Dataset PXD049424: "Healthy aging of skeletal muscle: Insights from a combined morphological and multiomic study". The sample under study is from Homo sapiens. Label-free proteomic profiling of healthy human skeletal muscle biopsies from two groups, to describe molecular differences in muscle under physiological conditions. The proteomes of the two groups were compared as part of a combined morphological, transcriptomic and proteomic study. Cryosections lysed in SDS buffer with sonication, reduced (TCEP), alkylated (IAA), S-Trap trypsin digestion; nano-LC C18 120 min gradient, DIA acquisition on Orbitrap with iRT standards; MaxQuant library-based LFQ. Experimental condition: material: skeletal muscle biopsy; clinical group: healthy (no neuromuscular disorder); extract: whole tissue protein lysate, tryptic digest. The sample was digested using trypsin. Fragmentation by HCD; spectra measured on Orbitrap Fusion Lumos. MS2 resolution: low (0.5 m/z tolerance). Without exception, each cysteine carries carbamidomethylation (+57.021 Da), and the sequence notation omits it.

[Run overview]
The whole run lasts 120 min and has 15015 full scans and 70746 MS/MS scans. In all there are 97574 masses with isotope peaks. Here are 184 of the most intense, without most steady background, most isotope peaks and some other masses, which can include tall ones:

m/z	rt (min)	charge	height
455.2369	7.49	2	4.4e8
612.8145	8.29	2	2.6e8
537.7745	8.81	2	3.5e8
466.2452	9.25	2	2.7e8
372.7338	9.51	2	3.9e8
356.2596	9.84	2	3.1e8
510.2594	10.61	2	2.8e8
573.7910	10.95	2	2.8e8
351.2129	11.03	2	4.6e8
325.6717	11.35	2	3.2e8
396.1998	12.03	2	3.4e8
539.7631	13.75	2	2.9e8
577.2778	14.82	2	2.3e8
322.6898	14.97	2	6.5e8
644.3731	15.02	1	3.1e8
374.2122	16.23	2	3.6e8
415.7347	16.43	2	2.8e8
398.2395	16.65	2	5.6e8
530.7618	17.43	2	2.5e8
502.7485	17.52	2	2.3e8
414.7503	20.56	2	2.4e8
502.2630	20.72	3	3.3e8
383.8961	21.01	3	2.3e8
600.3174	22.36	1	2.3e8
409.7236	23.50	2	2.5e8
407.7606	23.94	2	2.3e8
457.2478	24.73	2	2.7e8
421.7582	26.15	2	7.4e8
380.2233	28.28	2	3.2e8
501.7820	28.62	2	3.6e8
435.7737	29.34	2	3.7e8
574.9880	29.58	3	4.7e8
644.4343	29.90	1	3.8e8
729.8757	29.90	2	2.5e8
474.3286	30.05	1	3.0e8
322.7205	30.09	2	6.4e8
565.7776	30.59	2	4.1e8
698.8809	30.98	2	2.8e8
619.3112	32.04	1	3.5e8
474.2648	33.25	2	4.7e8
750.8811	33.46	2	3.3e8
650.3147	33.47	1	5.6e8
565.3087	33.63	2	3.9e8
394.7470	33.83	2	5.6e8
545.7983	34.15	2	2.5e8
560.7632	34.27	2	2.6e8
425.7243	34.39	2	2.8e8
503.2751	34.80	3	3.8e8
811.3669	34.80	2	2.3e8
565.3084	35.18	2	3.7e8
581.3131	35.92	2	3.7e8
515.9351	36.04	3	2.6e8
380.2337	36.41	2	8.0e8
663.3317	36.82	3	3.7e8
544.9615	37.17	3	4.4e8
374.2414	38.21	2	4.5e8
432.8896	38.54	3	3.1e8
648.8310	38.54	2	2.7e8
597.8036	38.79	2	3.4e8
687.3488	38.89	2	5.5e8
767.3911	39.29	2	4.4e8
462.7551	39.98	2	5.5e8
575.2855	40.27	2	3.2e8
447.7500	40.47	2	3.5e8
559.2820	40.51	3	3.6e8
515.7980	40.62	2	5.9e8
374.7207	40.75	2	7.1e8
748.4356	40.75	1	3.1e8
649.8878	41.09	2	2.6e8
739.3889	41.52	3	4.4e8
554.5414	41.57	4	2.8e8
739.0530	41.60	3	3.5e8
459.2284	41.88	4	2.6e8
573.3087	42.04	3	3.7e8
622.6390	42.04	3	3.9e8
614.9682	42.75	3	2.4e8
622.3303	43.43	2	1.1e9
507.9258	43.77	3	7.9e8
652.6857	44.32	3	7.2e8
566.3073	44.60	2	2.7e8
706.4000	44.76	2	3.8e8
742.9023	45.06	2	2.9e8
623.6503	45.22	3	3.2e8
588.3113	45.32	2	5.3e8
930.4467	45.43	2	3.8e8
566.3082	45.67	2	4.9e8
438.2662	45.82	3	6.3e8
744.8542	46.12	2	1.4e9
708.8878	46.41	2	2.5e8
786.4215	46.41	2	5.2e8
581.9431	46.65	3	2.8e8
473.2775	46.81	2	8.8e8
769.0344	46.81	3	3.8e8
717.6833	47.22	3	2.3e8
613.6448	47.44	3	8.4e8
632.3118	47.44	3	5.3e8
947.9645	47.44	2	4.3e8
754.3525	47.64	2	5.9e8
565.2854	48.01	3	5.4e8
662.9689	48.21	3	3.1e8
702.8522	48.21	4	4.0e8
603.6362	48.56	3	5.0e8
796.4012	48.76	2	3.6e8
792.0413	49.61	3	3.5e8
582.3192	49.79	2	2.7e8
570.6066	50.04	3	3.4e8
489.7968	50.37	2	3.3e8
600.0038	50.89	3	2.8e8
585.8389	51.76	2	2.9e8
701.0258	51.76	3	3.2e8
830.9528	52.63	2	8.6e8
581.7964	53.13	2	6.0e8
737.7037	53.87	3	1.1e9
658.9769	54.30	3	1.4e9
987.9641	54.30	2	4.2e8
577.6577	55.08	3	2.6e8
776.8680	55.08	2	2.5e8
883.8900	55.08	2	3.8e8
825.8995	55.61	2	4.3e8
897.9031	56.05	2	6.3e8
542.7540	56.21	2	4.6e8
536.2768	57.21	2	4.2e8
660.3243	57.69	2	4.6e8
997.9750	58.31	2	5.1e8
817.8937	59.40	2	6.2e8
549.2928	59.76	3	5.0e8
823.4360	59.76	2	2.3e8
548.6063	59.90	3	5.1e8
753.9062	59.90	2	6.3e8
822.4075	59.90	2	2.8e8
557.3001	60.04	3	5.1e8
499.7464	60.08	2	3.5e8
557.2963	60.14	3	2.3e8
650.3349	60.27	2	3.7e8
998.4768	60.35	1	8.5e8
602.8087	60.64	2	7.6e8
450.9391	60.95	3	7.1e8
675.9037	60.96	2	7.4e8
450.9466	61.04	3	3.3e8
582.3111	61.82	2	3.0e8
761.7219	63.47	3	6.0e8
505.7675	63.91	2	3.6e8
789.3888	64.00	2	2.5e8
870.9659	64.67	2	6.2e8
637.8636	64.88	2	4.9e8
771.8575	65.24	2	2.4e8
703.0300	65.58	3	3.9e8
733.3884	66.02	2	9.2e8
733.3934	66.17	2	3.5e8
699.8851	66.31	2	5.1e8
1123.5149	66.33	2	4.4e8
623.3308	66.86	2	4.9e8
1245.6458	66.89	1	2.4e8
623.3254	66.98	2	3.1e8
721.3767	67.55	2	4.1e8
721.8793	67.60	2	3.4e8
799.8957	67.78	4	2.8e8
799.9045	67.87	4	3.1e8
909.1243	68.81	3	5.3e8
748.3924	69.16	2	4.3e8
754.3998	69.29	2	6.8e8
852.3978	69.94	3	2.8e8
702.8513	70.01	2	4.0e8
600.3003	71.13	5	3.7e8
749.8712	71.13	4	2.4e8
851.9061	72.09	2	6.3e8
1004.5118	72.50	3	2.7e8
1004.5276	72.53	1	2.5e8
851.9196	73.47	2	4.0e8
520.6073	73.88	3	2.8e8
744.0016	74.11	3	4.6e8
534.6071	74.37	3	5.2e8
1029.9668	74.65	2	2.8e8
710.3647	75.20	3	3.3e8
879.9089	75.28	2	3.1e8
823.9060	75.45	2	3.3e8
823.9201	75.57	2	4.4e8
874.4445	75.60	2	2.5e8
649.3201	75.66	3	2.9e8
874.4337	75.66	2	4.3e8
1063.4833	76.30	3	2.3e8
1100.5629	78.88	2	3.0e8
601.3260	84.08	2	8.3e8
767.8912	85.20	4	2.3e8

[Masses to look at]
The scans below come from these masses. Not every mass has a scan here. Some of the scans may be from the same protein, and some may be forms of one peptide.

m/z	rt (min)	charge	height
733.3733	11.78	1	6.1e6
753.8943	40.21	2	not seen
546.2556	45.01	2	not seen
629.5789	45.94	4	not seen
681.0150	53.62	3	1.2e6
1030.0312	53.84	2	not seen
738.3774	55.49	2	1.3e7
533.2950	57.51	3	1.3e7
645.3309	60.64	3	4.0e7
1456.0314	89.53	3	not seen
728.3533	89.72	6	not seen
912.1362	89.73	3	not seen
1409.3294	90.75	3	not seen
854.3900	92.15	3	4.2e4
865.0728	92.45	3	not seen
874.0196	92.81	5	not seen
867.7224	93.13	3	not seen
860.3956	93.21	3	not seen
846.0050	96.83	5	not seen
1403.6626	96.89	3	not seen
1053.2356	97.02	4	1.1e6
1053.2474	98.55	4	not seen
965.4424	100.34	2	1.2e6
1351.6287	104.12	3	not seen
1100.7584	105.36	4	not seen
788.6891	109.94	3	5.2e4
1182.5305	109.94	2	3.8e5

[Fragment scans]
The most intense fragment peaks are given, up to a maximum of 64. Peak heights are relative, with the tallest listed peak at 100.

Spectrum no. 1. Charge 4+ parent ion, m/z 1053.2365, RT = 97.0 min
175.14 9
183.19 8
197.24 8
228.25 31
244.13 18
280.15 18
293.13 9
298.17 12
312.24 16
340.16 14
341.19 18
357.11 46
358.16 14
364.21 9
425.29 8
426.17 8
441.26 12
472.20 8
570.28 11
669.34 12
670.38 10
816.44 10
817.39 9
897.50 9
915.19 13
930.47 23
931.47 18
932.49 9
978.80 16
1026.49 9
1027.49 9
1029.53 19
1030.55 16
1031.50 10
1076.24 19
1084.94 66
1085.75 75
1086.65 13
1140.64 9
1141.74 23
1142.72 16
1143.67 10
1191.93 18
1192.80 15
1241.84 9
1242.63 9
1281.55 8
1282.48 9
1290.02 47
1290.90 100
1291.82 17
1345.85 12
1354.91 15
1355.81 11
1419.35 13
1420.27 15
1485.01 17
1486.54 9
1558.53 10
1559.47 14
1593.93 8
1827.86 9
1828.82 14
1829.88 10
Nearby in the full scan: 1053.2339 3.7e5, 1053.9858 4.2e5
Sequences that fit:
1. LNEIDFYEAFMEEPVTIPDKPN(deam)SEEEIVNFVEEHR [weak, 45%]
2. LNEIDFYEAFMEEPVTIPDKPNSEEEIVN(deam)FVEEHR [weak, 45%]
Too few site-determining ions to place the modification firmly.
Protein: Calsequestrin-1 (CASQ1, P31415)
Peak assignments, assuming the first: 175.14 -> y1 +R | 312.24 -> y2 +H | 441.26 -> y3 +E | 570.28 -> y4 +E | 669.34 -> y5 +V | 816.44 -> y6 +F | 930.47 -> y7 +N | 1029.53 -> y8 +V | 1828.82 -> y15 | 915.19 -> y15 2+ | 1084.94 -> y18 2+ +PDK | 1141.74 -> y19 2+ +I | 1241.84 -> y21 2+ +VT | 1290.02 -> y22 2+ +P | 1354.91 -> y23 2+ +E | 1419.35 -> y24 2+ +E | 1485.01 -> y25 2+ +M | 1558.53 -> y26 2+ +F | 1593.93 -> y27 2+ +A | 228.25 -> b2 +LN | 357.11 -> b3 +E | 293.13 -> b5 2+ +ID | 1242.63 -> b10 | 1827.86 -> b15 | 1076.24 -> y18-H2O 2+ | 340.16 -> b3-NH3 | 1191.93 -> b20 2+ or y20 2+ | 358.16 -> b3 M+1 | 1829.88 -> y15 M+1

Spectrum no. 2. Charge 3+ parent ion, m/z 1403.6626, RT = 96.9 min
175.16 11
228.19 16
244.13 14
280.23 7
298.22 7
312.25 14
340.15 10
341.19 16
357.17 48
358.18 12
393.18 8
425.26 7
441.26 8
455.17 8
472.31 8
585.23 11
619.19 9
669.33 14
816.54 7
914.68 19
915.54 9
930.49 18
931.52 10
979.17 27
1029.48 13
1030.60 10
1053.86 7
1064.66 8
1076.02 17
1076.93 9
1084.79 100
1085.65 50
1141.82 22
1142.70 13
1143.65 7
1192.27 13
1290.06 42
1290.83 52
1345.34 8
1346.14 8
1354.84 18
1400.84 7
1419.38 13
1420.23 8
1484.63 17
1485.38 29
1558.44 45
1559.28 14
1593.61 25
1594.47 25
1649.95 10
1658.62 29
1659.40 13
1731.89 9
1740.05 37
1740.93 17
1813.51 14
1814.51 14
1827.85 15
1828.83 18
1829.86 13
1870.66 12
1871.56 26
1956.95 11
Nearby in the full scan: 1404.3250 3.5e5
Sequences that fit:
1. LNEIDFYEAFMEEPVTIPDKPNSEEEIVNFVEEHR [very strong, 99%]
Protein: Calsequestrin-1 (CASQ1, P31415)
Peak assignments: 175.16 -> y1 +R | 312.25 -> y2 +H | 441.26 -> y3 +E | 669.33 -> y5 +VE | 930.49 -> y7 +NF | 1029.48 -> y8 +V | 1400.84 -> y11 +EEI | 1084.79 -> y18 2+ | 1290.06 -> y22 2+ | 1593.61 -> y27 2+ | 1870.66 -> y31 2+ | 228.19 -> b2 +LN | 357.17 -> b3 +E | 585.23 -> b5 +ID | 1345.34 -> y23-H2O 2+ | 340.15 -> b3-NH3 | 914.68 -> y15 2+ or b15 2+ | 1484.63 -> b12-H2O or y25 2+ | 1827.85 -> y15 or b15 | 358.18 -> b3 M+1 | 931.52 -> y7 M+1 | 1030.60 -> y8 M+1

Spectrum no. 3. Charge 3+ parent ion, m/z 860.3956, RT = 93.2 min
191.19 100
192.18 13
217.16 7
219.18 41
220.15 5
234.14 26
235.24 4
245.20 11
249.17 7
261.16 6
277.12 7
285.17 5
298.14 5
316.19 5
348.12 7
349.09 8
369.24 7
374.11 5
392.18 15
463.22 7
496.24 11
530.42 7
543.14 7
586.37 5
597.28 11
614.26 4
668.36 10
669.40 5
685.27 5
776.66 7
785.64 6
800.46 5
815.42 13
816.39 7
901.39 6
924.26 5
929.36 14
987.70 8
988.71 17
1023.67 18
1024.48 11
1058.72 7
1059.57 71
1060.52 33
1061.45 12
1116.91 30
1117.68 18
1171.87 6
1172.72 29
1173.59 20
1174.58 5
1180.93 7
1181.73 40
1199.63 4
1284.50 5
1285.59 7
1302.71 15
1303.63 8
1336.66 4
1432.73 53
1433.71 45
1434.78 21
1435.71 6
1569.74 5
Sequences that fit:
1. AFEDAAEEFHPYIPFFATFDSK [very strong, 99%]
Protein: Calsequestrin-1 (CASQ1, P31415)
Peak assignments: 234.14 -> y2 +SK | 349.09 -> y3 +D | 496.24 -> y4 +F | 597.28 -> y5 +T | 668.36 -> y6 +A | 815.42 -> y7 +F | 1059.57 -> y9 +PF | 530.42 -> y9 2+ | 1432.73 -> y12 +PYI | 1569.74 -> y13 +H | 785.64 -> y13 2+ | 1023.67 -> y17 2+ | 1116.91 -> y19 2+ +DA | 1180.93 -> y20 2+ +E | 219.18 -> b2 +AF | 348.12 -> b3 +E | 463.22 -> b4 +D | 217.16 -> y2-NH3 | 800.46 -> b14-H2O 2+ | 191.19 -> a2 | 1172.72 -> y10 or y20-NH3 2+ | 669.40 -> y6 M+1 | 816.39 -> y7 M+1 | 1060.52 -> y9 M+1 | 1433.71 -> y12 M+1

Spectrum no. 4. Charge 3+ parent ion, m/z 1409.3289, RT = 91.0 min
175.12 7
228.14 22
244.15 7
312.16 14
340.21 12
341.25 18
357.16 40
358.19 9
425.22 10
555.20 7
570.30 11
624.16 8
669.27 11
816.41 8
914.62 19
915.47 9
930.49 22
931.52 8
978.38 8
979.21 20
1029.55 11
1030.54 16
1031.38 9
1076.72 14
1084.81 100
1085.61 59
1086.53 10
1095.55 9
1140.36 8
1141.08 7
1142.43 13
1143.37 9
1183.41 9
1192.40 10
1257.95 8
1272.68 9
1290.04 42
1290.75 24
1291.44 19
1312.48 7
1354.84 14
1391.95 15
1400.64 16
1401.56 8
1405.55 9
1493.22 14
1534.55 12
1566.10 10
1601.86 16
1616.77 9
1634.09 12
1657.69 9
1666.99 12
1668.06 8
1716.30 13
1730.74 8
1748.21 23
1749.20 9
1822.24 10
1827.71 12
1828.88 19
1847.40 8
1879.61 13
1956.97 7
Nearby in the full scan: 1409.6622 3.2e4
Relative to scan 2, this peptide measures about 17.00 Da heavier. Recurring here: that scan's b3, y1, y2, y5, y7, y11, y18 2+ and y22 2+. Shifted by that mass, divided by the ion's charge: that scan's y27 2+ to 1601.86.
Sequences that fit:
1. LNEIDFYEAFM(ox)EEPVTIPDKPN(deam)SEEEIVNFVEEHR [weak, 50%]
2. LNEIDFYEAFM(ox)EEPVTIPDKPNSEEEIVN(deam)FVEEHR [very weak, 25%]
Too few site-determining ions to place the modification firmly.
Protein: Calsequestrin-1 (CASQ1, P31415), if the peptide is right
Peak assignments, assuming the first: 175.12 -> y1 +R | 312.16 -> y2 +H | 570.30 -> y4 +EE | 669.27 -> y5 +V | 816.41 -> y6 +F | 930.49 -> y7 +N | 1400.64 -> y11 | 1616.77 -> y13 +SE | 1956.97 -> y16 +KPN(deam) | 979.21 -> y16 2+ | 1084.81 -> y18 2+ +PD | 1192.40 -> y20 2+ +TI | 1290.04 -> y22 2+ +PV | 1354.84 -> y23 2+ +E | 1566.10 -> y26 2+ +FM(ox)E | 1601.86 -> y27 2+ +A | 1748.21 -> y29 2+ +YE | 228.14 -> b2 +LN | 357.16 -> b3 +E | 1095.55 -> b9 | 340.21 -> b3-NH3 | 1029.55 -> y8 or b17 2+ | 1828.88 -> y15 or b31 2+ | 358.19 -> b3 M+1 | 931.52 -> y7 M+1 | 1401.56 -> y11 M+1

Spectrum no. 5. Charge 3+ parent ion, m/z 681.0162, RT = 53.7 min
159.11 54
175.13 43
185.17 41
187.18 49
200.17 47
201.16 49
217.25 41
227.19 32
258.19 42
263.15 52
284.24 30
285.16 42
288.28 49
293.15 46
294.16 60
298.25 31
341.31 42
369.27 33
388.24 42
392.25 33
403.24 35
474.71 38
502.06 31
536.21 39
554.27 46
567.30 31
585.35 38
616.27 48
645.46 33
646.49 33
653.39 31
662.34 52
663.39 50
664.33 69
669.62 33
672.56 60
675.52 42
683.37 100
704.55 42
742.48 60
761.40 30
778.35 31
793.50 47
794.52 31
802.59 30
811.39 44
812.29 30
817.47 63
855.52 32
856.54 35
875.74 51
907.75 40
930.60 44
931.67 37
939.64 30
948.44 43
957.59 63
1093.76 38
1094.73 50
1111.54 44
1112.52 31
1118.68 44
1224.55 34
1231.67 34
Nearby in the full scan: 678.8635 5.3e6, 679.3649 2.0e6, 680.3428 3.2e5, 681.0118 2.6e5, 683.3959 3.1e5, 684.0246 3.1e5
Sequences that fit:
1. KYEVLALLYHEPPEDD(-h2o)K [weak, 45%]
2. KYEVLALLYHEPPED(-h2o)DK [very weak, 15%]
Too few site-determining ions to place the modification firmly.
Protein: Calsequestrin-1 (CASQ1, P31415), if the peptide is right
Peak assignments, assuming the first: 585.35 -> y5 | 811.39 -> y7 +EP | 948.44 -> y8 +H | 474.71 -> y8 2+ | 1111.54 -> y9 +Y | 1224.55 -> y10 +L | 669.62 -> y11 2+ +L | 761.40 -> y13 2+ +LA | 875.74 -> y15 2+ +EV | 704.55 -> b6 | 817.47 -> b7 +L | 930.60 -> b8 +L | 1093.76 -> b9 +Y | 1112.52 -> y9 M+1

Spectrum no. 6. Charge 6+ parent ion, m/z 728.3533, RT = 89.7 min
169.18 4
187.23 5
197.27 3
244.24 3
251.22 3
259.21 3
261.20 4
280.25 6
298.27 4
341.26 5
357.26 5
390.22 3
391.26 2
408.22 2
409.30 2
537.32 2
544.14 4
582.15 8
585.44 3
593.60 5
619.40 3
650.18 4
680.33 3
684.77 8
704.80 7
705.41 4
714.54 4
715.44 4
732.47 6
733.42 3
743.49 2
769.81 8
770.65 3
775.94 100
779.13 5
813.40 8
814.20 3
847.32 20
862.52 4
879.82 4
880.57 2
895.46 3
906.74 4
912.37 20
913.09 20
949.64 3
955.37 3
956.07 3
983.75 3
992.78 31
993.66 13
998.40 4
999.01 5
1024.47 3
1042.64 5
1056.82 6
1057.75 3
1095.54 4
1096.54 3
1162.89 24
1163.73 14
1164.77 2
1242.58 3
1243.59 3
Relative to scan 2, the neutral mass is about 156.11 Da heavier. Shared peaks include scan 2's b3 and b5. Moved by the same mass, divided by the ion's charge: that scan's y18 2+ to 1162.89 (y19 2+ here).
Sequences that fit:
1. LNEIDFYEAFMEEPVTIPDKPNSEEEIVNFVEEHRR [very strong, 99%]
Protein: Calsequestrin-1 (CASQ1, P31415)
Peak assignments: 992.78 -> y16 2+ | 1162.89 -> y19 2+ +PDK | 912.37 -> y23 3+ | 357.26 -> b3 +LNE | 585.44 -> b5 +ID | 732.47 -> b6 +F | 895.46 -> b7 +Y | 1024.47 -> b8 +E | 1095.54 -> b9 +A | 1242.58 -> b10 +F | 733.42 -> b6 M+1 | 1096.54 -> b9 M+1

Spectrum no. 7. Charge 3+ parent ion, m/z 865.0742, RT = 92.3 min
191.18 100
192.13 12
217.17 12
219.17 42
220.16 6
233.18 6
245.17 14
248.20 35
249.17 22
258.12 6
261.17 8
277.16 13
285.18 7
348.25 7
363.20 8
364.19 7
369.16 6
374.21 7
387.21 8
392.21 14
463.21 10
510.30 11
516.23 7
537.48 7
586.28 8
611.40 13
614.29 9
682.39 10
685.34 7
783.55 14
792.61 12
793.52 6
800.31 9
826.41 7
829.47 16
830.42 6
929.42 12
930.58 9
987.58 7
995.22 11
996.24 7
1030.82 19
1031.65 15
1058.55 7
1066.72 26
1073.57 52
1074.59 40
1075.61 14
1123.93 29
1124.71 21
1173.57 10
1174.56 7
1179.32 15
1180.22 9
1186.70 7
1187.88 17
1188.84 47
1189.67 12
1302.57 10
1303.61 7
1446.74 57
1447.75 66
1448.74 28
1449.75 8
Sequences that fit: no reliable match

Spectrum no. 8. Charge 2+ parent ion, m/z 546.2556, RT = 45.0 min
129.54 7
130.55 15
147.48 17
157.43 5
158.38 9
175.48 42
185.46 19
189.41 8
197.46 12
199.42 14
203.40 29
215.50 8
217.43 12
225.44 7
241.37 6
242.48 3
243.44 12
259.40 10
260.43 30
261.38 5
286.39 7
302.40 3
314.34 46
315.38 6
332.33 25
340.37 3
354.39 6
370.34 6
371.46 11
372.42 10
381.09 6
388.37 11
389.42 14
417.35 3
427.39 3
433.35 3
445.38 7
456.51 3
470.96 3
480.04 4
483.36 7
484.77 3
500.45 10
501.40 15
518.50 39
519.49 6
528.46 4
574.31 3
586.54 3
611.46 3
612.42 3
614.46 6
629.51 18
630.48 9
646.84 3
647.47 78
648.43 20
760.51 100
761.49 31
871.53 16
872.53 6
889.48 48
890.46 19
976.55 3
Sequences that fit:
1. AMEIEEQNK [very strong, 99%]
Protein: Dynein axonemal heavy chain 10 (DNAH10, Q8IVF4)
Peak assignments: 147.48 -> y1 +K | 389.42 -> y3 +QN | 518.50 -> y4 +E | 647.47 -> y5 +E | 760.51 -> y6 +I | 381.09 -> y6 2+ | 889.48 -> y7 +E | 203.40 -> b2 +AM | 332.33 -> b3 +E | 445.38 -> b4 +I | 574.31 -> b5 +E | 243.44 -> y2-H2O | 371.46 -> y3-H2O | 500.45 -> y4-H2O | 501.40 -> y4-NH3 | 629.51 -> y5-H2O | 871.53 -> y7-H2O | 314.34 -> b3-H2O | 427.39 -> b4-H2O | 175.48 -> a2 | 417.35 -> a4 | 519.49 -> y4 M+1 | 630.48 -> y5-H2O M+1 | 648.43 -> y5 M+1 | 761.49 -> y6 M+1 | 890.46 -> y7 M+1

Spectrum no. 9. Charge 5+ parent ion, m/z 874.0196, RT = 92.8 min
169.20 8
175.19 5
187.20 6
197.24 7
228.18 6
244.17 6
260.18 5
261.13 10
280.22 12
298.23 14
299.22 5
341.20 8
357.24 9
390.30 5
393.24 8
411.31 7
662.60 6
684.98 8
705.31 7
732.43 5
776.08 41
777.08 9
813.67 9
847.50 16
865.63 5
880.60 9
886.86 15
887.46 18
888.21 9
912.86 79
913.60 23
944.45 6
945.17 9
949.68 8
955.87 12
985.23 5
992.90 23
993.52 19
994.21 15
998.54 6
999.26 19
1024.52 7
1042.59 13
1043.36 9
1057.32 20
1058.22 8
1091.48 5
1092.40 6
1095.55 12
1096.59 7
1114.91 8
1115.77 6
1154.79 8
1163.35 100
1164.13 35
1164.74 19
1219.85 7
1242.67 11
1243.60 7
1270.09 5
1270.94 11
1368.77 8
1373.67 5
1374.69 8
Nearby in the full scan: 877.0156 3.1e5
Against scan 6, the neutral mass is about 0.99 Da heavier. Recurring here: scan 6's b3, b6, b8, b9, b10, y19 2+ and y23 3+.
Sequences that fit:
1. LNEIDFYEAFMEEPVTIPDKPN(deam)SEEEIVNFVEEHRR [weak, 50%]
2. LNEIDFYEAFMEEPVTIPDKPNSEEEIVN(deam)FVEEHRR [very weak, 35%]
Too few site-determining ions to place the modification firmly.
Protein: Calsequestrin-1 (CASQ1, P31415)
Peak assignments, assuming the first: 175.19 -> y1 +R | 886.86 -> y14 2+ | 944.45 -> y15 2+ +N(deam) | 1057.32 -> y17 2+ +KP | 1163.35 -> y19 2+ +PD | 776.08 -> y19 3+ | 1219.85 -> y20 2+ +I | 813.67 -> y20 3+ | 1270.09 -> y21 2+ +T | 847.50 -> y21 3+ | 880.60 -> y22 3+ +V | 912.86 -> y23 3+ +P | 955.87 -> y24 3+ +E | 1042.59 -> y26 3+ +ME | 1091.48 -> y27 3+ +F | 228.18 -> b2 +LN | 357.24 -> b3 +E | 732.43 -> b6 +IDF | 1024.52 -> b8 +YE | 1095.55 -> b9 +A | 1242.67 -> b10 +F | 1373.67 -> b11 +M | 1096.59 -> b9 M+1 | 1243.60 -> b10 M+1

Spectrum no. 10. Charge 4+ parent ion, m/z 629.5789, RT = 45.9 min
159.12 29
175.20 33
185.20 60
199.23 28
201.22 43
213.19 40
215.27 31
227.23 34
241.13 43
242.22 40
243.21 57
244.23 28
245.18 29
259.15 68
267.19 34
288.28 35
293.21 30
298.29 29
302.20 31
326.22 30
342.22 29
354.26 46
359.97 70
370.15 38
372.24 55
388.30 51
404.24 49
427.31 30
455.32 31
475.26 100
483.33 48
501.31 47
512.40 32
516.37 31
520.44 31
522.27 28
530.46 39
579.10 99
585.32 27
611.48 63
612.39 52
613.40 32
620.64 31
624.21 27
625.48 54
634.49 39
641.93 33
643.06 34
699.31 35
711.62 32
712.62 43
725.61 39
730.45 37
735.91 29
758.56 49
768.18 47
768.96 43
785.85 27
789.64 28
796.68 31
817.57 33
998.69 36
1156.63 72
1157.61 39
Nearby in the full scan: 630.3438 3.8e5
Sequences that fit:
1. KYEVLALLYHEPPEDDKASQR(me) [weak, 50%]
2. KYEVLALLYHEPPEDDK(me)ASQR [very weak, 15%]
Too few site-determining ions to place the modification firmly.
Protein: Calsequestrin-1 (CASQ1, P31415), if the peptide is right
Peak assignments, assuming the first: 159.12 -> y2 2+ +QR(me) | 404.24 -> y3 +S | 475.26 -> y4 +A | 1156.63 -> y10 | 579.10 -> y10 2+ | 998.69 -> y17 2+ | 699.31 -> y18 3+ +V | 796.68 -> y20 3+ +YE | 520.44 -> b4 | 817.57 -> b7 +LAL | 585.32 -> y5-H2O | 789.64 -> a7 | 625.48 -> precursor-H2O 4+ | 1157.61 -> y10 M+1

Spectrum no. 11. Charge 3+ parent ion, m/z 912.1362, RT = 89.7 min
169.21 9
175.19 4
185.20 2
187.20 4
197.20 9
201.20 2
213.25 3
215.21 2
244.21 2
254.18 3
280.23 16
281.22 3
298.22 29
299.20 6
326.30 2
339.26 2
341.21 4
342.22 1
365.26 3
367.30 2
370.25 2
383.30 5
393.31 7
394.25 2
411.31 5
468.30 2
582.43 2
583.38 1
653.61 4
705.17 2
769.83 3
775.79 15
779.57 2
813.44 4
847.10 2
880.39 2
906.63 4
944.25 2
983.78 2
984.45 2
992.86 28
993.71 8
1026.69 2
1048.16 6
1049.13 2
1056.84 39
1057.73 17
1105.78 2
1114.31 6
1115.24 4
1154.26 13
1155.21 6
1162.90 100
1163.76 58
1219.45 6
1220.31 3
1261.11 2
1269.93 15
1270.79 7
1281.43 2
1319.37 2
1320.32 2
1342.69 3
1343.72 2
Sequences that fit:
1. PVTIPDKPNSEEEIVNFVEEHRR [very strong, 99%]
Protein: Calsequestrin-1 (CASQ1, P31415)
Peak assignments: 175.19 -> y1 +R | 468.30 -> y3 +HR | 992.86 -> y16 2+ | 1056.84 -> y17 2+ +K | 1114.31 -> y18 2+ +D | 1162.90 -> y19 2+ +P | 1219.45 -> y20 2+ +I | 1269.93 -> y21 2+ +T | 197.20 -> b2 +PV | 298.22 -> b3 +T | 411.31 -> b4 +I | 280.23 -> b3-H2O | 393.31 -> b4-H2O | 169.21 -> a2 | 383.30 -> a4 | 775.79 -> b14 2+ or y19 3+ | 394.25 -> b4-H2O M+1

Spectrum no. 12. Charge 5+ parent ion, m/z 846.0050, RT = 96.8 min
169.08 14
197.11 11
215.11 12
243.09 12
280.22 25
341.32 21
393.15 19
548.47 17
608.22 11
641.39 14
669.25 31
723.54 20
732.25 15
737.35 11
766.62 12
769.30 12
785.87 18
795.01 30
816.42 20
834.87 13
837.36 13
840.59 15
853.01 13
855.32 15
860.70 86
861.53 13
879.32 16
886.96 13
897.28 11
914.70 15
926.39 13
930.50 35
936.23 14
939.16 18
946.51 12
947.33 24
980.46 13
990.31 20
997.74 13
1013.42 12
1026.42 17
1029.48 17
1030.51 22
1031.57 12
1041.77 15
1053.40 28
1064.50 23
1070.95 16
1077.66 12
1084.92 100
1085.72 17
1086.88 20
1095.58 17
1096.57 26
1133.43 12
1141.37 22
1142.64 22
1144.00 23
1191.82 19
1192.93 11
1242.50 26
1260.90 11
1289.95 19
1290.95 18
Sequences that fit:
1. LNEIDFYEAFM(ox)EEPVTIPDKPNSEEEIVNFVEEHR via the M+1 peak [weak, 55%]
2. LNEIDFYEAFM(ox)EEPVTIPDKPN(deam)SEEEIVNFVEEHR [very weak, 15%]
3. LNEIDFYEAFMEEP(ox)VTIPDKPNSEEEIVNFVEEHR via the M+1 peak [very weak, 10%]
Protein: Calsequestrin-1 (CASQ1, P31415)
Peak assignments, assuming the first: 669.25 -> y5 | 816.42 -> y6 +F | 930.50 -> y7 +N | 1029.48 -> y8 +V | 1142.64 -> y9 +I | 1084.92 -> y18 2+ | 1141.37 -> y19 2+ +I | 1191.82 -> y20 2+ +T | 795.01 -> y20 3+ | 1289.95 -> y22 2+ +PV | 1095.58 -> b9 | 1242.50 -> b10 +F

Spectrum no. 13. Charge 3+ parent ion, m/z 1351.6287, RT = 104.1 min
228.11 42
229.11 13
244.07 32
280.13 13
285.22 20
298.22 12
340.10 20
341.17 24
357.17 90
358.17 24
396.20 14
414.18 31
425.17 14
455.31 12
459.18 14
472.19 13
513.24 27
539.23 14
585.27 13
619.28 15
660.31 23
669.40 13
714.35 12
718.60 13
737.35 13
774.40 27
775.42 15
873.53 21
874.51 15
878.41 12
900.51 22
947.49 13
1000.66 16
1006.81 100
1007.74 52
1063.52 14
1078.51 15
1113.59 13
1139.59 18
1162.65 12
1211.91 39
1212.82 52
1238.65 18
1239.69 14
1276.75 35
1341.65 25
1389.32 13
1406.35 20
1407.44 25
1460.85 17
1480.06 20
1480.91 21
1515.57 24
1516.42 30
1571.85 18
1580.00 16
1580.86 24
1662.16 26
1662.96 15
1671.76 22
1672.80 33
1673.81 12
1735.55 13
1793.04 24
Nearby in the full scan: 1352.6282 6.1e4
Relative to scan 2, this peptide measures about 156.10 Da lighter. Shared peaks include scan 2's b2, b3 and b5. Shifted by that mass, divided by the ion's charge: scan 2's y3 to 285.22 (y2 here), y5 to 513.24 (y4 here), y7 to 774.40 (y6 here), y8 to 873.53 (y7 here), y18 2+ to 1006.81 (y17 2+ here).
Sequences that fit:
1. LNEIDFYEAFMEEPVTIPDKPNSEEEIVNFVEEH [very strong, 99%]
Protein: Calsequestrin-1 (CASQ1, P31415)
Peak assignments: 285.22 -> y2 +EH | 414.18 -> y3 +E | 513.24 -> y4 +V | 660.31 -> y5 +F | 774.40 -> y6 +N | 873.53 -> y7 +V | 1671.76 -> y14 | 900.51 -> y15 2+ +K | 1006.81 -> y17 2+ +PD | 1113.59 -> y19 2+ +TI | 1211.91 -> y21 2+ +PV | 1406.35 -> y24 2+ +MEE | 1480.06 -> y25 2+ +F | 1515.57 -> y26 2+ +A | 1580.00 -> y27 2+ +E | 228.11 -> b2 +LN | 357.17 -> b3 +E | 585.27 -> b5 +ID | 396.20 -> y3-H2O | 340.10 -> b3-NH3 | 714.35 -> b6-H2O | 878.41 -> b7-NH3 | 1078.51 -> b9-NH3 | 1460.85 -> b25-H2O 2+ or y12 | 358.17 -> b3 M+1 | 775.42 -> y6 M+1 | 874.51 -> y7 M+1

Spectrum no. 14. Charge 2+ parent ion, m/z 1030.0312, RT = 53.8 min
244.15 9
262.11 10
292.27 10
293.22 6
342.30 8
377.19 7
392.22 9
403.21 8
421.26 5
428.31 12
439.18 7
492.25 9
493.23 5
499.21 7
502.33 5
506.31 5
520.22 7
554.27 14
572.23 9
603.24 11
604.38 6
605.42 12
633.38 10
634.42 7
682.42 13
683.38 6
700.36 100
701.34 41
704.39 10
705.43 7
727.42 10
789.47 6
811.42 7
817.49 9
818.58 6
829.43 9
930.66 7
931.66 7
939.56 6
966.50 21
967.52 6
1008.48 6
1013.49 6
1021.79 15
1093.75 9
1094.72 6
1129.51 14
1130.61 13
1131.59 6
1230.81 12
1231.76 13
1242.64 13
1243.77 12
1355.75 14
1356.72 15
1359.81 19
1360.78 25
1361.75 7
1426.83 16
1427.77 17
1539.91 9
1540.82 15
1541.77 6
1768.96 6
Sequences that fit:
1. KYEVLALLYHEPPEDDK [strong, 90%]
Protein: Calsequestrin-1 (CASQ1, P31415)
Peak assignments: 262.11 -> y2 +DK | 377.19 -> y3 +D | 506.31 -> y4 +E | 603.24 -> y5 +P | 700.36 -> y6 +P | 829.43 -> y7 +E | 966.50 -> y8 +H | 1129.51 -> y9 +Y | 1242.64 -> y10 +L | 1355.75 -> y11 +L | 1426.83 -> y12 +A | 1539.91 -> y13 +L | 292.27 -> b2 +KY | 421.26 -> b3 +E | 520.22 -> b4 +V | 633.38 -> b5 +L | 704.39 -> b6 +A | 817.49 -> b7 +L | 930.66 -> b8 +L | 1093.75 -> b9 +Y | 1230.81 -> b10 +H | 1359.81 -> b11 +E | 244.15 -> y2-H2O | 682.42 -> y6-H2O | 811.42 -> y7-H2O | 403.21 -> b3-H2O | 502.33 -> b4-H2O | 605.42 -> a5 | 789.47 -> a7 | 604.38 -> y5 M+1 | 701.34 -> y6 M+1 | 818.58 -> b7 M+1 | 967.52 -> y8 M+1 | 1094.72 -> b9 M+1 | 1243.77 -> y10 M+1 | 1427.77 -> y12 M+1

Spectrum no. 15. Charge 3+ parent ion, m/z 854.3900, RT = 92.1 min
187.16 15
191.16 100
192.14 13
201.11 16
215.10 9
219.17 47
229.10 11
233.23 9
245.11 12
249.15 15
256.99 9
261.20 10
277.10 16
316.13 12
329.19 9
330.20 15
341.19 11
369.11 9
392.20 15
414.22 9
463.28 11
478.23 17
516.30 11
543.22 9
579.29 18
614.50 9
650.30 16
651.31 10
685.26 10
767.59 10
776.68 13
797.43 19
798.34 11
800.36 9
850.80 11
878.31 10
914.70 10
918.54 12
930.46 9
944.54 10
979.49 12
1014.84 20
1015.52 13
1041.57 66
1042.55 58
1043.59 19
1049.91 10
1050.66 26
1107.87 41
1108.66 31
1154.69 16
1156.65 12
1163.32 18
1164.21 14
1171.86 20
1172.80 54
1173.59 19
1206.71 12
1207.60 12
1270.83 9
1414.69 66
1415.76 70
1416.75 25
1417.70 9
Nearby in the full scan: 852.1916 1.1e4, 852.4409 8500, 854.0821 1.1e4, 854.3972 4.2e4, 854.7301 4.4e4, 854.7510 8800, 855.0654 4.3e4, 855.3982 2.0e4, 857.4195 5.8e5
Compared with scan 3, this peptide measures about 18.02 Da lighter. Shared peaks include scan 3's b2 and b4. Moved by the same mass: that scan's y4 to 478.23, y5 to 579.29, y6 to 650.30, y7 to 797.43, y9 to 1041.57.
Sequences that fit:
1. AFEDAAEEFHPYIPFFATFD(-h2o)SK [weak, 55%]
2. AFEDAAEEFHPYIPFFATFDS(-h2o)K [very weak, 30%]
Too few site-determining ions to place the modification firmly.
Protein: Calsequestrin-1 (CASQ1, P31415)
Peak assignments, assuming the first: 478.23 -> y4 | 579.29 -> y5 +T | 650.30 -> y6 +A | 797.43 -> y7 +F | 944.54 -> y8 +F | 1041.57 -> y9 +P | 1154.69 -> y10 +I | 1414.69 -> y12 +PY | 776.68 -> y13 2+ +H | 914.70 -> y15 2+ +EF | 1014.84 -> y17 2+ +AE | 1049.91 -> y18 2+ +A | 1107.87 -> y19 2+ +D | 219.17 -> b2 +AF | 463.28 -> b4 +ED | 767.59 -> y13-H2O 2+ | 201.11 -> b2-H2O | 330.20 -> b3-H2O | 516.30 -> b5-H2O | 800.36 -> b14-H2O 2+ | 191.16 -> a2 | 798.34 -> y7 M+1 | 1415.76 -> y12 M+1

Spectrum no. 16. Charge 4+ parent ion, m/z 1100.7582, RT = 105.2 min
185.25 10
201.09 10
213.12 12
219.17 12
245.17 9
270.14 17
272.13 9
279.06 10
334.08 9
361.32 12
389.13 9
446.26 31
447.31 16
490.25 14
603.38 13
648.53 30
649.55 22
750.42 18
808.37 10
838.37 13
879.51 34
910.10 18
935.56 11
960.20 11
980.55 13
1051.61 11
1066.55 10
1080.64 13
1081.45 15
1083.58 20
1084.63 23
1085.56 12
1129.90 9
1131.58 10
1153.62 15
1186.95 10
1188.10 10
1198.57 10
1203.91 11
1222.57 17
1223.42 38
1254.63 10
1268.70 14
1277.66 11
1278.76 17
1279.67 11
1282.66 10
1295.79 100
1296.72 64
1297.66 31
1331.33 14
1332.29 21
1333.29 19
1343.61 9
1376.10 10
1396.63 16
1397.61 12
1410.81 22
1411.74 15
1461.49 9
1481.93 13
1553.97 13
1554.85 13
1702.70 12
Sequences that fit:
1. LKPES(-h2o)MYETWEDDMDGIHIVAFAEEADPDGFEFLETLK [very weak, 5%]
2. LKPESMYETWEDD(-h2o)MDGIHIVAFAEEADPDGFEFLETLK [very weak, 5%]
3. LKPESMYETWED(-h2o)DMDGIHIVAFAEEADPDGFEFLETLK [very weak, 5%]
4. LKPE(-h2o)SMYETWEDDMDGIHIVAFAEEADPDGFEFLETLK [very weak, 5%]
Too few site-determining ions to place the modification firmly.
Protein: Calsequestrin-1 (CASQ1, P31415), if the peptide is right
Peak assignments, assuming the first: 361.32 -> y3 +TLK | 490.25 -> y4 +E | 603.38 -> y5 +L | 750.42 -> y6 +F | 879.51 -> y7 +E | 1083.58 -> y9 +GF | 1198.57 -> y10 +D | 648.53 -> y11 2+ +P | 1410.81 -> y12 +D | 1332.29 -> y24 2+ | 1080.64 -> b18 2+ | 1186.95 -> b20 2+ +IV | 1331.33 -> b23 2+ +AFA | 1066.55 -> y9-NH3 | 1277.66 -> y11-H2O | 1295.79 -> b22 2+ or y11 | 1411.74 -> y12 M+1

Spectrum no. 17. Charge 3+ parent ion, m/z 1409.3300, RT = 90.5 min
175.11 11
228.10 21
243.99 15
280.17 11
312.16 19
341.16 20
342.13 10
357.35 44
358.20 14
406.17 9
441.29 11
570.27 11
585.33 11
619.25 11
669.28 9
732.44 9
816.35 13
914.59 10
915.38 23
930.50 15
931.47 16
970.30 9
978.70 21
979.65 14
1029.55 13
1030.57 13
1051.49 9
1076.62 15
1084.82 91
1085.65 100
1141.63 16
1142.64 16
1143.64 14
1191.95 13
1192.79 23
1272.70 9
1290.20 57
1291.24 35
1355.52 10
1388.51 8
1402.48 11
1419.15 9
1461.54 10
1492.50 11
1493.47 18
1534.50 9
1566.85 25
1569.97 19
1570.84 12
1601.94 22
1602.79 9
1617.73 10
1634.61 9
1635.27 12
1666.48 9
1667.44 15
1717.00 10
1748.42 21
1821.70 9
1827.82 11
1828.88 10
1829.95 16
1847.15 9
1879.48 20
Compared with scan 2, the neutral mass is about 17.00 Da heavier. Shared peaks include scan 2's b3, b5, y1, y2, y3, y5, y18 2+ and y22 2+. Moved by the same mass, divided by the ion's charge: that scan's y27 2+ to 1601.94.
Sequences that fit:
1. LNEIDFYEAFM(ox)EEPVTIPDKPNSEEEIVN(deam)FVEEHR [strong, 95%]
Protein: Calsequestrin-1 (CASQ1, P31415)
Peak assignments: 175.11 -> y1 +R | 312.16 -> y2 +H | 441.29 -> y3 +E | 570.27 -> y4 +E | 669.28 -> y5 +V | 816.35 -> y6 +F | 931.47 -> y7 +N(deam) | 1272.70 -> y10 +EIV | 1617.73 -> y13 +SEE | 1084.82 -> y18 2+ | 1141.63 -> y19 2+ +I | 1191.95 -> y20 2+ +T | 1290.20 -> y22 2+ +PV | 1419.15 -> y24 2+ +EE | 1601.94 -> y27 2+ +AFM(ox) | 1666.48 -> y28 2+ +E | 1821.70 -> y30 2+ +FY | 228.10 -> b2 +LN | 357.35 -> b3 +E | 585.33 -> b5 +ID | 732.44 -> b6 +F | 1029.55 -> b17 2+ | 358.20 -> b3 M+1

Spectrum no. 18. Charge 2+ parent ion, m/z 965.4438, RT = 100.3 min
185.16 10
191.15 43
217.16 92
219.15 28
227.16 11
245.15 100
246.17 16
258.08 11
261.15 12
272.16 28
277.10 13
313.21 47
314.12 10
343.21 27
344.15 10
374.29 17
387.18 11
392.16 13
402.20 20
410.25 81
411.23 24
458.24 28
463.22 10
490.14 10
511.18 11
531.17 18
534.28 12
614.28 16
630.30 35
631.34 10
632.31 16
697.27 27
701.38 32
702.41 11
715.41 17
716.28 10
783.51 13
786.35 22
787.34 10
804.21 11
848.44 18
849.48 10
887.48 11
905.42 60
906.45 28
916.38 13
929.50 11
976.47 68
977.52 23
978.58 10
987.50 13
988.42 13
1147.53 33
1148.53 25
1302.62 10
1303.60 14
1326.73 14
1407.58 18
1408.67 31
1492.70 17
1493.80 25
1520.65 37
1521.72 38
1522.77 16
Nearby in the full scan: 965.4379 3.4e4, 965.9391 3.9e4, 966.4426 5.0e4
Against scan 3, the neutral mass is about 649.29 Da lighter. Recurring here: scan 3's b2 and b4. Shifted by that mass: scan 3's y9 to 410.25 (y3 here), y12 to 783.51 (y6 here).
Sequences that fit:
1. AFEDAAEEFHPYIPFF [very strong, 99%]
Protein: Calsequestrin-1 (CASQ1, P31415)
Peak assignments: 313.21 -> y2 +FF | 410.25 -> y3 +P | 783.51 -> y6 +PYI | 219.15 -> b2 +AF | 463.22 -> b4 +ED | 534.28 -> b5 +A | 1147.53 -> b10 | 1407.58 -> b12 +PY | 1520.65 -> b13 +I | 392.16 -> y3-H2O | 191.15 -> a2 | 1492.70 -> a13 | 411.23 -> y3 M+1 | 1148.53 -> b10 M+1 | 1521.72 -> b13 M+1

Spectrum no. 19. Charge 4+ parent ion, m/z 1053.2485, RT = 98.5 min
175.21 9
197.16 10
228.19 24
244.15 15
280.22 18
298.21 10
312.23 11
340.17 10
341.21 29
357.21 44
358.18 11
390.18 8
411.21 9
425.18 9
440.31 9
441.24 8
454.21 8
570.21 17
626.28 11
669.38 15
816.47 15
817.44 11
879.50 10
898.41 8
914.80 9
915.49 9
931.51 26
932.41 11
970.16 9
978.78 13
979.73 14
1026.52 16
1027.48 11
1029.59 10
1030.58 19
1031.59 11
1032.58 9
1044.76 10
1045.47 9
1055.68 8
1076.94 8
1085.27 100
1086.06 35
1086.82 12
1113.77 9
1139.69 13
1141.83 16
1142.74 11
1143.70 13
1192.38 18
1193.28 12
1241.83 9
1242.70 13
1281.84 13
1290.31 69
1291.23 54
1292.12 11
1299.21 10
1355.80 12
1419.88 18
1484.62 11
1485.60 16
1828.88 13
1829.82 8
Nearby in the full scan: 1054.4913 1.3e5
Relative to scan 2, the neutral mass is about 1.00 Da heavier. Recurring here: that scan's b2, b3, y1, y2, y3, y5, y18 2+ and y22 2+.
Sequences that fit:
1. LNEIDFYEAFMEEPVTIPDKPNSEEEIVN(deam)FVEEHR [strong, 95%]
Protein: Calsequestrin-1 (CASQ1, P31415)
Peak assignments: 175.21 -> y1 +R | 312.23 -> y2 +H | 441.24 -> y3 +E | 570.21 -> y4 +E | 669.38 -> y5 +V | 816.47 -> y6 +F | 931.51 -> y7 +N(deam) | 1030.58 -> y8 +V | 1143.70 -> y9 +I | 1828.88 -> y15 | 1085.27 -> y18 2+ +PDK | 1141.83 -> y19 2+ +I | 1192.38 -> y20 2+ +T | 1241.83 -> y21 2+ +V | 1290.31 -> y22 2+ +P | 228.19 -> b2 +LN | 357.21 -> b3 +E | 1242.70 -> b10 | 340.17 -> b3-NH3 | 1485.60 -> b12-NH3 | 1484.62 -> y25 2+ or b12-H2O | 358.18 -> b3 M+1 | 932.41 -> y7 M+1 | 1031.59 -> y8 M+1 | 1829.82 -> y15 M+1

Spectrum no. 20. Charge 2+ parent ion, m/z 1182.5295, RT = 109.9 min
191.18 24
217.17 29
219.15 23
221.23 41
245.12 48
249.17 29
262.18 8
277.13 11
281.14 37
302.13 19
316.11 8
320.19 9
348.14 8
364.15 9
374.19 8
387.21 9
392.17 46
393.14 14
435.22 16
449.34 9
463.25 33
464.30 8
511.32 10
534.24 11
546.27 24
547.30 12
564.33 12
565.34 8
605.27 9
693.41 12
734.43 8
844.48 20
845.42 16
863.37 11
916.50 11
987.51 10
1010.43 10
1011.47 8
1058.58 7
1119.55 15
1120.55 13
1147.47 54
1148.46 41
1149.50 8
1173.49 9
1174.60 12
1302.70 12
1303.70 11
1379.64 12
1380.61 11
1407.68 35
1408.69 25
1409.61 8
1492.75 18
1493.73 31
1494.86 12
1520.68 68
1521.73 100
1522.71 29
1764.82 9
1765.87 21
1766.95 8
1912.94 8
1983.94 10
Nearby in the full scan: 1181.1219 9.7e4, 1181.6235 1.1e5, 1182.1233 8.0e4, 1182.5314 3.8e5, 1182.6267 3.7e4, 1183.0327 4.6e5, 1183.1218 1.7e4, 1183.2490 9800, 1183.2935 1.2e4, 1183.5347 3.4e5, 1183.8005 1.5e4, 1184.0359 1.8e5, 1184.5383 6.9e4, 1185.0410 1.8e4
Relative to scan 3, this peptide measures about 215.12 Da lighter. The peaks in common include scan 3's b2, b3 and b4. Shifted by that mass: that scan's y4 to 281.14 (y2 here), y9 to 844.48 (y7 here).
Sequences that fit:
1. AFEDAAEEFHPYIPFFATFD [very strong, 99%]
Protein: Calsequestrin-1 (CASQ1, P31415)
Peak assignments: 281.14 -> y2 +FD | 844.48 -> y7 | 1120.55 -> y9 +YI | 219.15 -> b2 +AF | 348.14 -> b3 +E | 463.25 -> b4 +D | 534.24 -> b5 +A | 605.27 -> b6 +A | 734.43 -> b7 +E | 863.37 -> b8 +E | 1010.43 -> b9 +F | 1147.47 -> b10 +H | 1407.68 -> b12 +PY | 1520.68 -> b13 +I | 1764.82 -> b15 +PF | 364.15 -> y3-H2O | 191.18 -> a2 | 320.19 -> a3 | 1119.55 -> a10 | 1379.64 -> a12 | 1492.75 -> a13 | 435.22 -> a4 or y4-H2O | 1173.49 -> precursor-H2O 2+ | 464.30 -> b4 M+1 | 1011.47 -> b9 M+1 | 1148.46 -> b10 M+1 | 1408.69 -> b12 M+1

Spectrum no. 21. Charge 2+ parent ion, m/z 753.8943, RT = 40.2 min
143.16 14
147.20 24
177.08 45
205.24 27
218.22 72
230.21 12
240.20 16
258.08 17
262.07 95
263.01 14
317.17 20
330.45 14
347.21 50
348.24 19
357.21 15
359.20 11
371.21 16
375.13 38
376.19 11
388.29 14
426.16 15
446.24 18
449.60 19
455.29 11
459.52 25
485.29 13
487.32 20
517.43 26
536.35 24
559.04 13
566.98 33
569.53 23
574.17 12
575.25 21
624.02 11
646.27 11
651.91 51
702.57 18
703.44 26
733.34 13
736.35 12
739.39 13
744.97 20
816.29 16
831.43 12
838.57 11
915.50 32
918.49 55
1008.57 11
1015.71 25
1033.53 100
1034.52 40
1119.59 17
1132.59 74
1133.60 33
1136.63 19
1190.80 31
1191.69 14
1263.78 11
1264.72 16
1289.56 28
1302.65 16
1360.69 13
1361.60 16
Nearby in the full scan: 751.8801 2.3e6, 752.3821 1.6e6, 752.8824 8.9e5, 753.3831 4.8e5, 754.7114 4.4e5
Sequences that fit:
1. GFGLVDSEKDAAVAK [very strong, 99%]
Protein: Calsequestrin-1 (CASQ1, P31415)
Peak assignments: 147.20 -> y1 +K | 218.22 -> y2 +A | 317.17 -> y3 +V | 388.29 -> y4 +A | 574.17 -> y6 +DA | 702.57 -> y7 +K | 831.43 -> y8 +E | 918.49 -> y9 +S | 1033.53 -> y10 +D | 517.43 -> y10 2+ | 1132.59 -> y11 +V | 566.98 -> y11 2+ | 1302.65 -> y13 +GL | 651.91 -> y13 2+ | 205.24 -> b2 +GF | 262.07 -> b3 +G | 375.13 -> b4 +L | 1119.59 -> b11 | 1190.80 -> b12 +A | 1289.56 -> b13 +V | 1360.69 -> b14 +A | 371.21 -> y4-NH3 | 357.21 -> b4-H2O | 915.50 -> b9-H2O | 177.08 -> a2 | 347.21 -> a4 | 446.24 -> a5 | 744.97 -> precursor-H2O 2+ | 376.19 -> b4 M+1 | 1034.52 -> y10 M+1 | 1133.60 -> y11 M+1 | 1191.69 -> b12 M+1

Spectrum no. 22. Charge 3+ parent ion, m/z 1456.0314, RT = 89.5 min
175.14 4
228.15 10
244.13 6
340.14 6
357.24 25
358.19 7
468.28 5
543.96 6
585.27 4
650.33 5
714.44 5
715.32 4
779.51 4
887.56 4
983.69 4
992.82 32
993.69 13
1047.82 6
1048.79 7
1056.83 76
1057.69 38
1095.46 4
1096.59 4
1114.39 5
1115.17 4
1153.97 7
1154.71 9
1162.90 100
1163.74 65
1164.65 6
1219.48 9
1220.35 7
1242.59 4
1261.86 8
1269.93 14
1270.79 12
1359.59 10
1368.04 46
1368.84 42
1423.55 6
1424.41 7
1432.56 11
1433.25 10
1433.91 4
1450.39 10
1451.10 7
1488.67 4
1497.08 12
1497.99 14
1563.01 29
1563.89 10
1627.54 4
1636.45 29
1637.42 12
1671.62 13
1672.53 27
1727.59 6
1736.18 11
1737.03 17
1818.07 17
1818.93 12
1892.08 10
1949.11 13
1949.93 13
Compared with scan 6, the neutral mass is about 1.00 Da heavier. Shared peaks include that scan's b3, b5, b9, b10 and y19 2+.
Sequences that fit:
1. LNEIDFYEAFMEEPVTIPDKPNSEEEIVN(deam)FVEEHRR [weak, 60%]
2. LNEIDFYEAFMEEPVTIPDKPN(deam)SEEEIVNFVEEHRR [very weak, 15%]
Too few site-determining ions to place the modification firmly.
Protein: Calsequestrin-1 (CASQ1, P31415), if the peptide is right
Peak assignments, assuming the first: 175.14 -> y1 +R | 468.28 -> y3 +HR | 650.33 -> y10 2+ | 779.51 -> y12 2+ +EE | 887.56 -> y14 2+ +SE | 1056.83 -> y17 2+ +KPN | 1114.39 -> y18 2+ +D | 1162.90 -> y19 2+ +P | 1219.48 -> y20 2+ +I | 1269.93 -> y21 2+ +T | 1368.04 -> y23 2+ +PV | 1432.56 -> y24 2+ +E | 1497.08 -> y25 2+ +E | 1563.01 -> y26 2+ +M | 1636.45 -> y27 2+ +F | 1671.62 -> y28 2+ +A | 1736.18 -> y29 2+ +E | 1818.07 -> y30 2+ +Y | 1949.11 -> y32 2+ +DF | 228.15 -> b2 +LN | 357.24 -> b3 +E | 585.27 -> b5 +ID | 1095.46 -> b9 | 1242.59 -> b10 +F | 1153.97 -> y19-H2O 2+ | 340.14 -> b3-NH3 | 714.44 -> b6-H2O | 992.82 -> y16 2+ or y25-H2O 3+ | 1359.59 -> y23-H2O 2+ or y23-NH3 2+ | 1450.39 -> precursor-H2O 3+ | 358.19 -> b3 M+1

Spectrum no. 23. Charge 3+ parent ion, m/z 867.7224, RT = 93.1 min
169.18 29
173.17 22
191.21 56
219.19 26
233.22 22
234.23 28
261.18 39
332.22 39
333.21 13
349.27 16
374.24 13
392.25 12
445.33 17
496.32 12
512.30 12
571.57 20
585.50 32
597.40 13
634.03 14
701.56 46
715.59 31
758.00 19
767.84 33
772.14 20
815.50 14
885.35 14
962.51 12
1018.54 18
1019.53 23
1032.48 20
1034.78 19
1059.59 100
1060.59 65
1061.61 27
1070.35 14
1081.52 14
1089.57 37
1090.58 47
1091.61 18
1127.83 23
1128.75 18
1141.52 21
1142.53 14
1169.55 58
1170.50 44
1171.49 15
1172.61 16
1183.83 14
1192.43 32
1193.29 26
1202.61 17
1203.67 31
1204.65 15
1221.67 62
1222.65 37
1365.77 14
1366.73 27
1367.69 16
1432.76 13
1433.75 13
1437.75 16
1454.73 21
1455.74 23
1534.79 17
Relative to scan 3, this peptide measures about 21.98 Da heavier. Shared peaks include that scan's b2, y2, y3, y4, y5, y7, y9 and y12. Moved by the same mass, divided by the ion's charge: scan 3's y17 2+ to 1034.78, y19 2+ to 1127.83.
Sequences that fit:
1. AFEDAAEEFHPYIPFFATFDSK, carrying a sodium ion in place of a proton (+21.982 Da) at an undetermined site [strong, 90%]
Protein: Calsequestrin-1 (CASQ1, P31415)
Peak assignments: 234.23 -> y2 +SK | 349.27 -> y3 +D | 496.32 -> y4 +F | 597.40 -> y5 +T | 815.50 -> y7 +FA | 962.51 -> y8 +F | 1059.59 -> y9 +P | 1172.61 -> y10 +I | 1432.76 -> y12 +PY | 1034.78 -> y17 2+ | 1070.35 -> y18 2+ +A | 1127.83 -> y19 2+ +D | 1192.43 -> y20 2+ +E | 219.19 -> b2 +AF | 885.35 -> b8 | 1032.48 -> b9 +F | 1169.55 -> b10 +H | 585.50 -> b10 2+ | 634.03 -> b11 2+ +P | 715.59 -> b12 2+ +Y | 772.14 -> b13 2+ +I | 332.22 -> y3-NH3 | 445.33 -> b4-H2O | 191.21 -> a2 | 1141.52 -> a10 | 1060.59 -> y9 M+1 | 1170.50 -> b10 M+1 | 1433.75 -> y12 M+1

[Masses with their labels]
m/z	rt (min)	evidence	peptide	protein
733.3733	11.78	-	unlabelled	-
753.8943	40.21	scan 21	GFGLVDSEKDAAVAK	CASQ1
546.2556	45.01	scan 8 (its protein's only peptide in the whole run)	AMEIEEQNK	DNAH10 (rests on one peptide)
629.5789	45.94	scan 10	KYEVLALLYHEPPEDDKASQR(me) (only a guess)	CASQ1, if the peptide is right
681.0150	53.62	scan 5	KYEVLALLYHEPPEDD(-h2o)K (only a guess)	CASQ1, if the peptide is right
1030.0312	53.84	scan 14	KYEVLALLYHEPPEDDK	CASQ1
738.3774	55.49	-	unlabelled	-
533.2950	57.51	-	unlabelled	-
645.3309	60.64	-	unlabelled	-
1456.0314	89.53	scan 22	LNEIDFYEAFMEEPVTIPDKPNSEEEIVN(deam)FVEEHRR (uncertain)	CASQ1, if the peptide is right
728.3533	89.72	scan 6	LNEIDFYEAFMEEPVTIPDKPNSEEEIVNFVEEHRR	CASQ1
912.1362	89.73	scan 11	PVTIPDKPNSEEEIVNFVEEHRR	CASQ1
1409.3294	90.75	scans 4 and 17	LNEIDFYEAFM(ox)EEPVTIPDKPNSEEEIVN(deam)FVEEHR	CASQ1
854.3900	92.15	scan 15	AFEDAAEEFHPYIPFFATFD(-h2o)SK (site uncertain)	CASQ1
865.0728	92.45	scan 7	unlabelled	-
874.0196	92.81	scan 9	LNEIDFYEAFMEEPVTIPDKPN(deam)SEEEIVNFVEEHRR (site uncertain)	CASQ1
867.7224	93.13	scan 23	AFEDAAEEFHPYIPFFATFDSK with a sodium ion in place of a proton (+21.982 Da) (unlocalised)	CASQ1
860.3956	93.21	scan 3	AFEDAAEEFHPYIPFFATFDSK	CASQ1
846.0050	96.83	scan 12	LNEIDFYEAFM(ox)EEPVTIPDKPNSEEEIVNFVEEHR via the M+1 peak (modification uncertain)	CASQ1
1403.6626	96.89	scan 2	LNEIDFYEAFMEEPVTIPDKPNSEEEIVNFVEEHR	CASQ1
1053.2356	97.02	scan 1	LNEIDFYEAFMEEPVTIPDKPN(deam)SEEEIVNFVEEHR (site uncertain)	CASQ1
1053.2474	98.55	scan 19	LNEIDFYEAFMEEPVTIPDKPNSEEEIVN(deam)FVEEHR	CASQ1
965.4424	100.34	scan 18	AFEDAAEEFHPYIPFF	CASQ1
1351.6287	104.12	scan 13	LNEIDFYEAFMEEPVTIPDKPNSEEEIVNFVEEH	CASQ1
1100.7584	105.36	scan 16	LKPES(-h2o)MYETWEDDMDGIHIVAFAEEADPDGFEFLETLK (only a guess)	CASQ1, if the peptide is right
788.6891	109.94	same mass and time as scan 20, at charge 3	AFEDAAEEFHPYIPFFATFD	CASQ1
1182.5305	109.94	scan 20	AFEDAAEEFHPYIPFFATFD	CASQ1

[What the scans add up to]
- Scans 1, 2, 3, 6, 9, 11, 12, 13, 14, 15, 17, 18, 19, 20, 21 and 23: 9 peptides of Calsequestrin-1 (CASQ1, P31415). These scans cover residues 63-79, 105-119, 196-217 and 226-261 of its 396 residues. Scans 4, 5, 10, 16 and 22 may belong here too.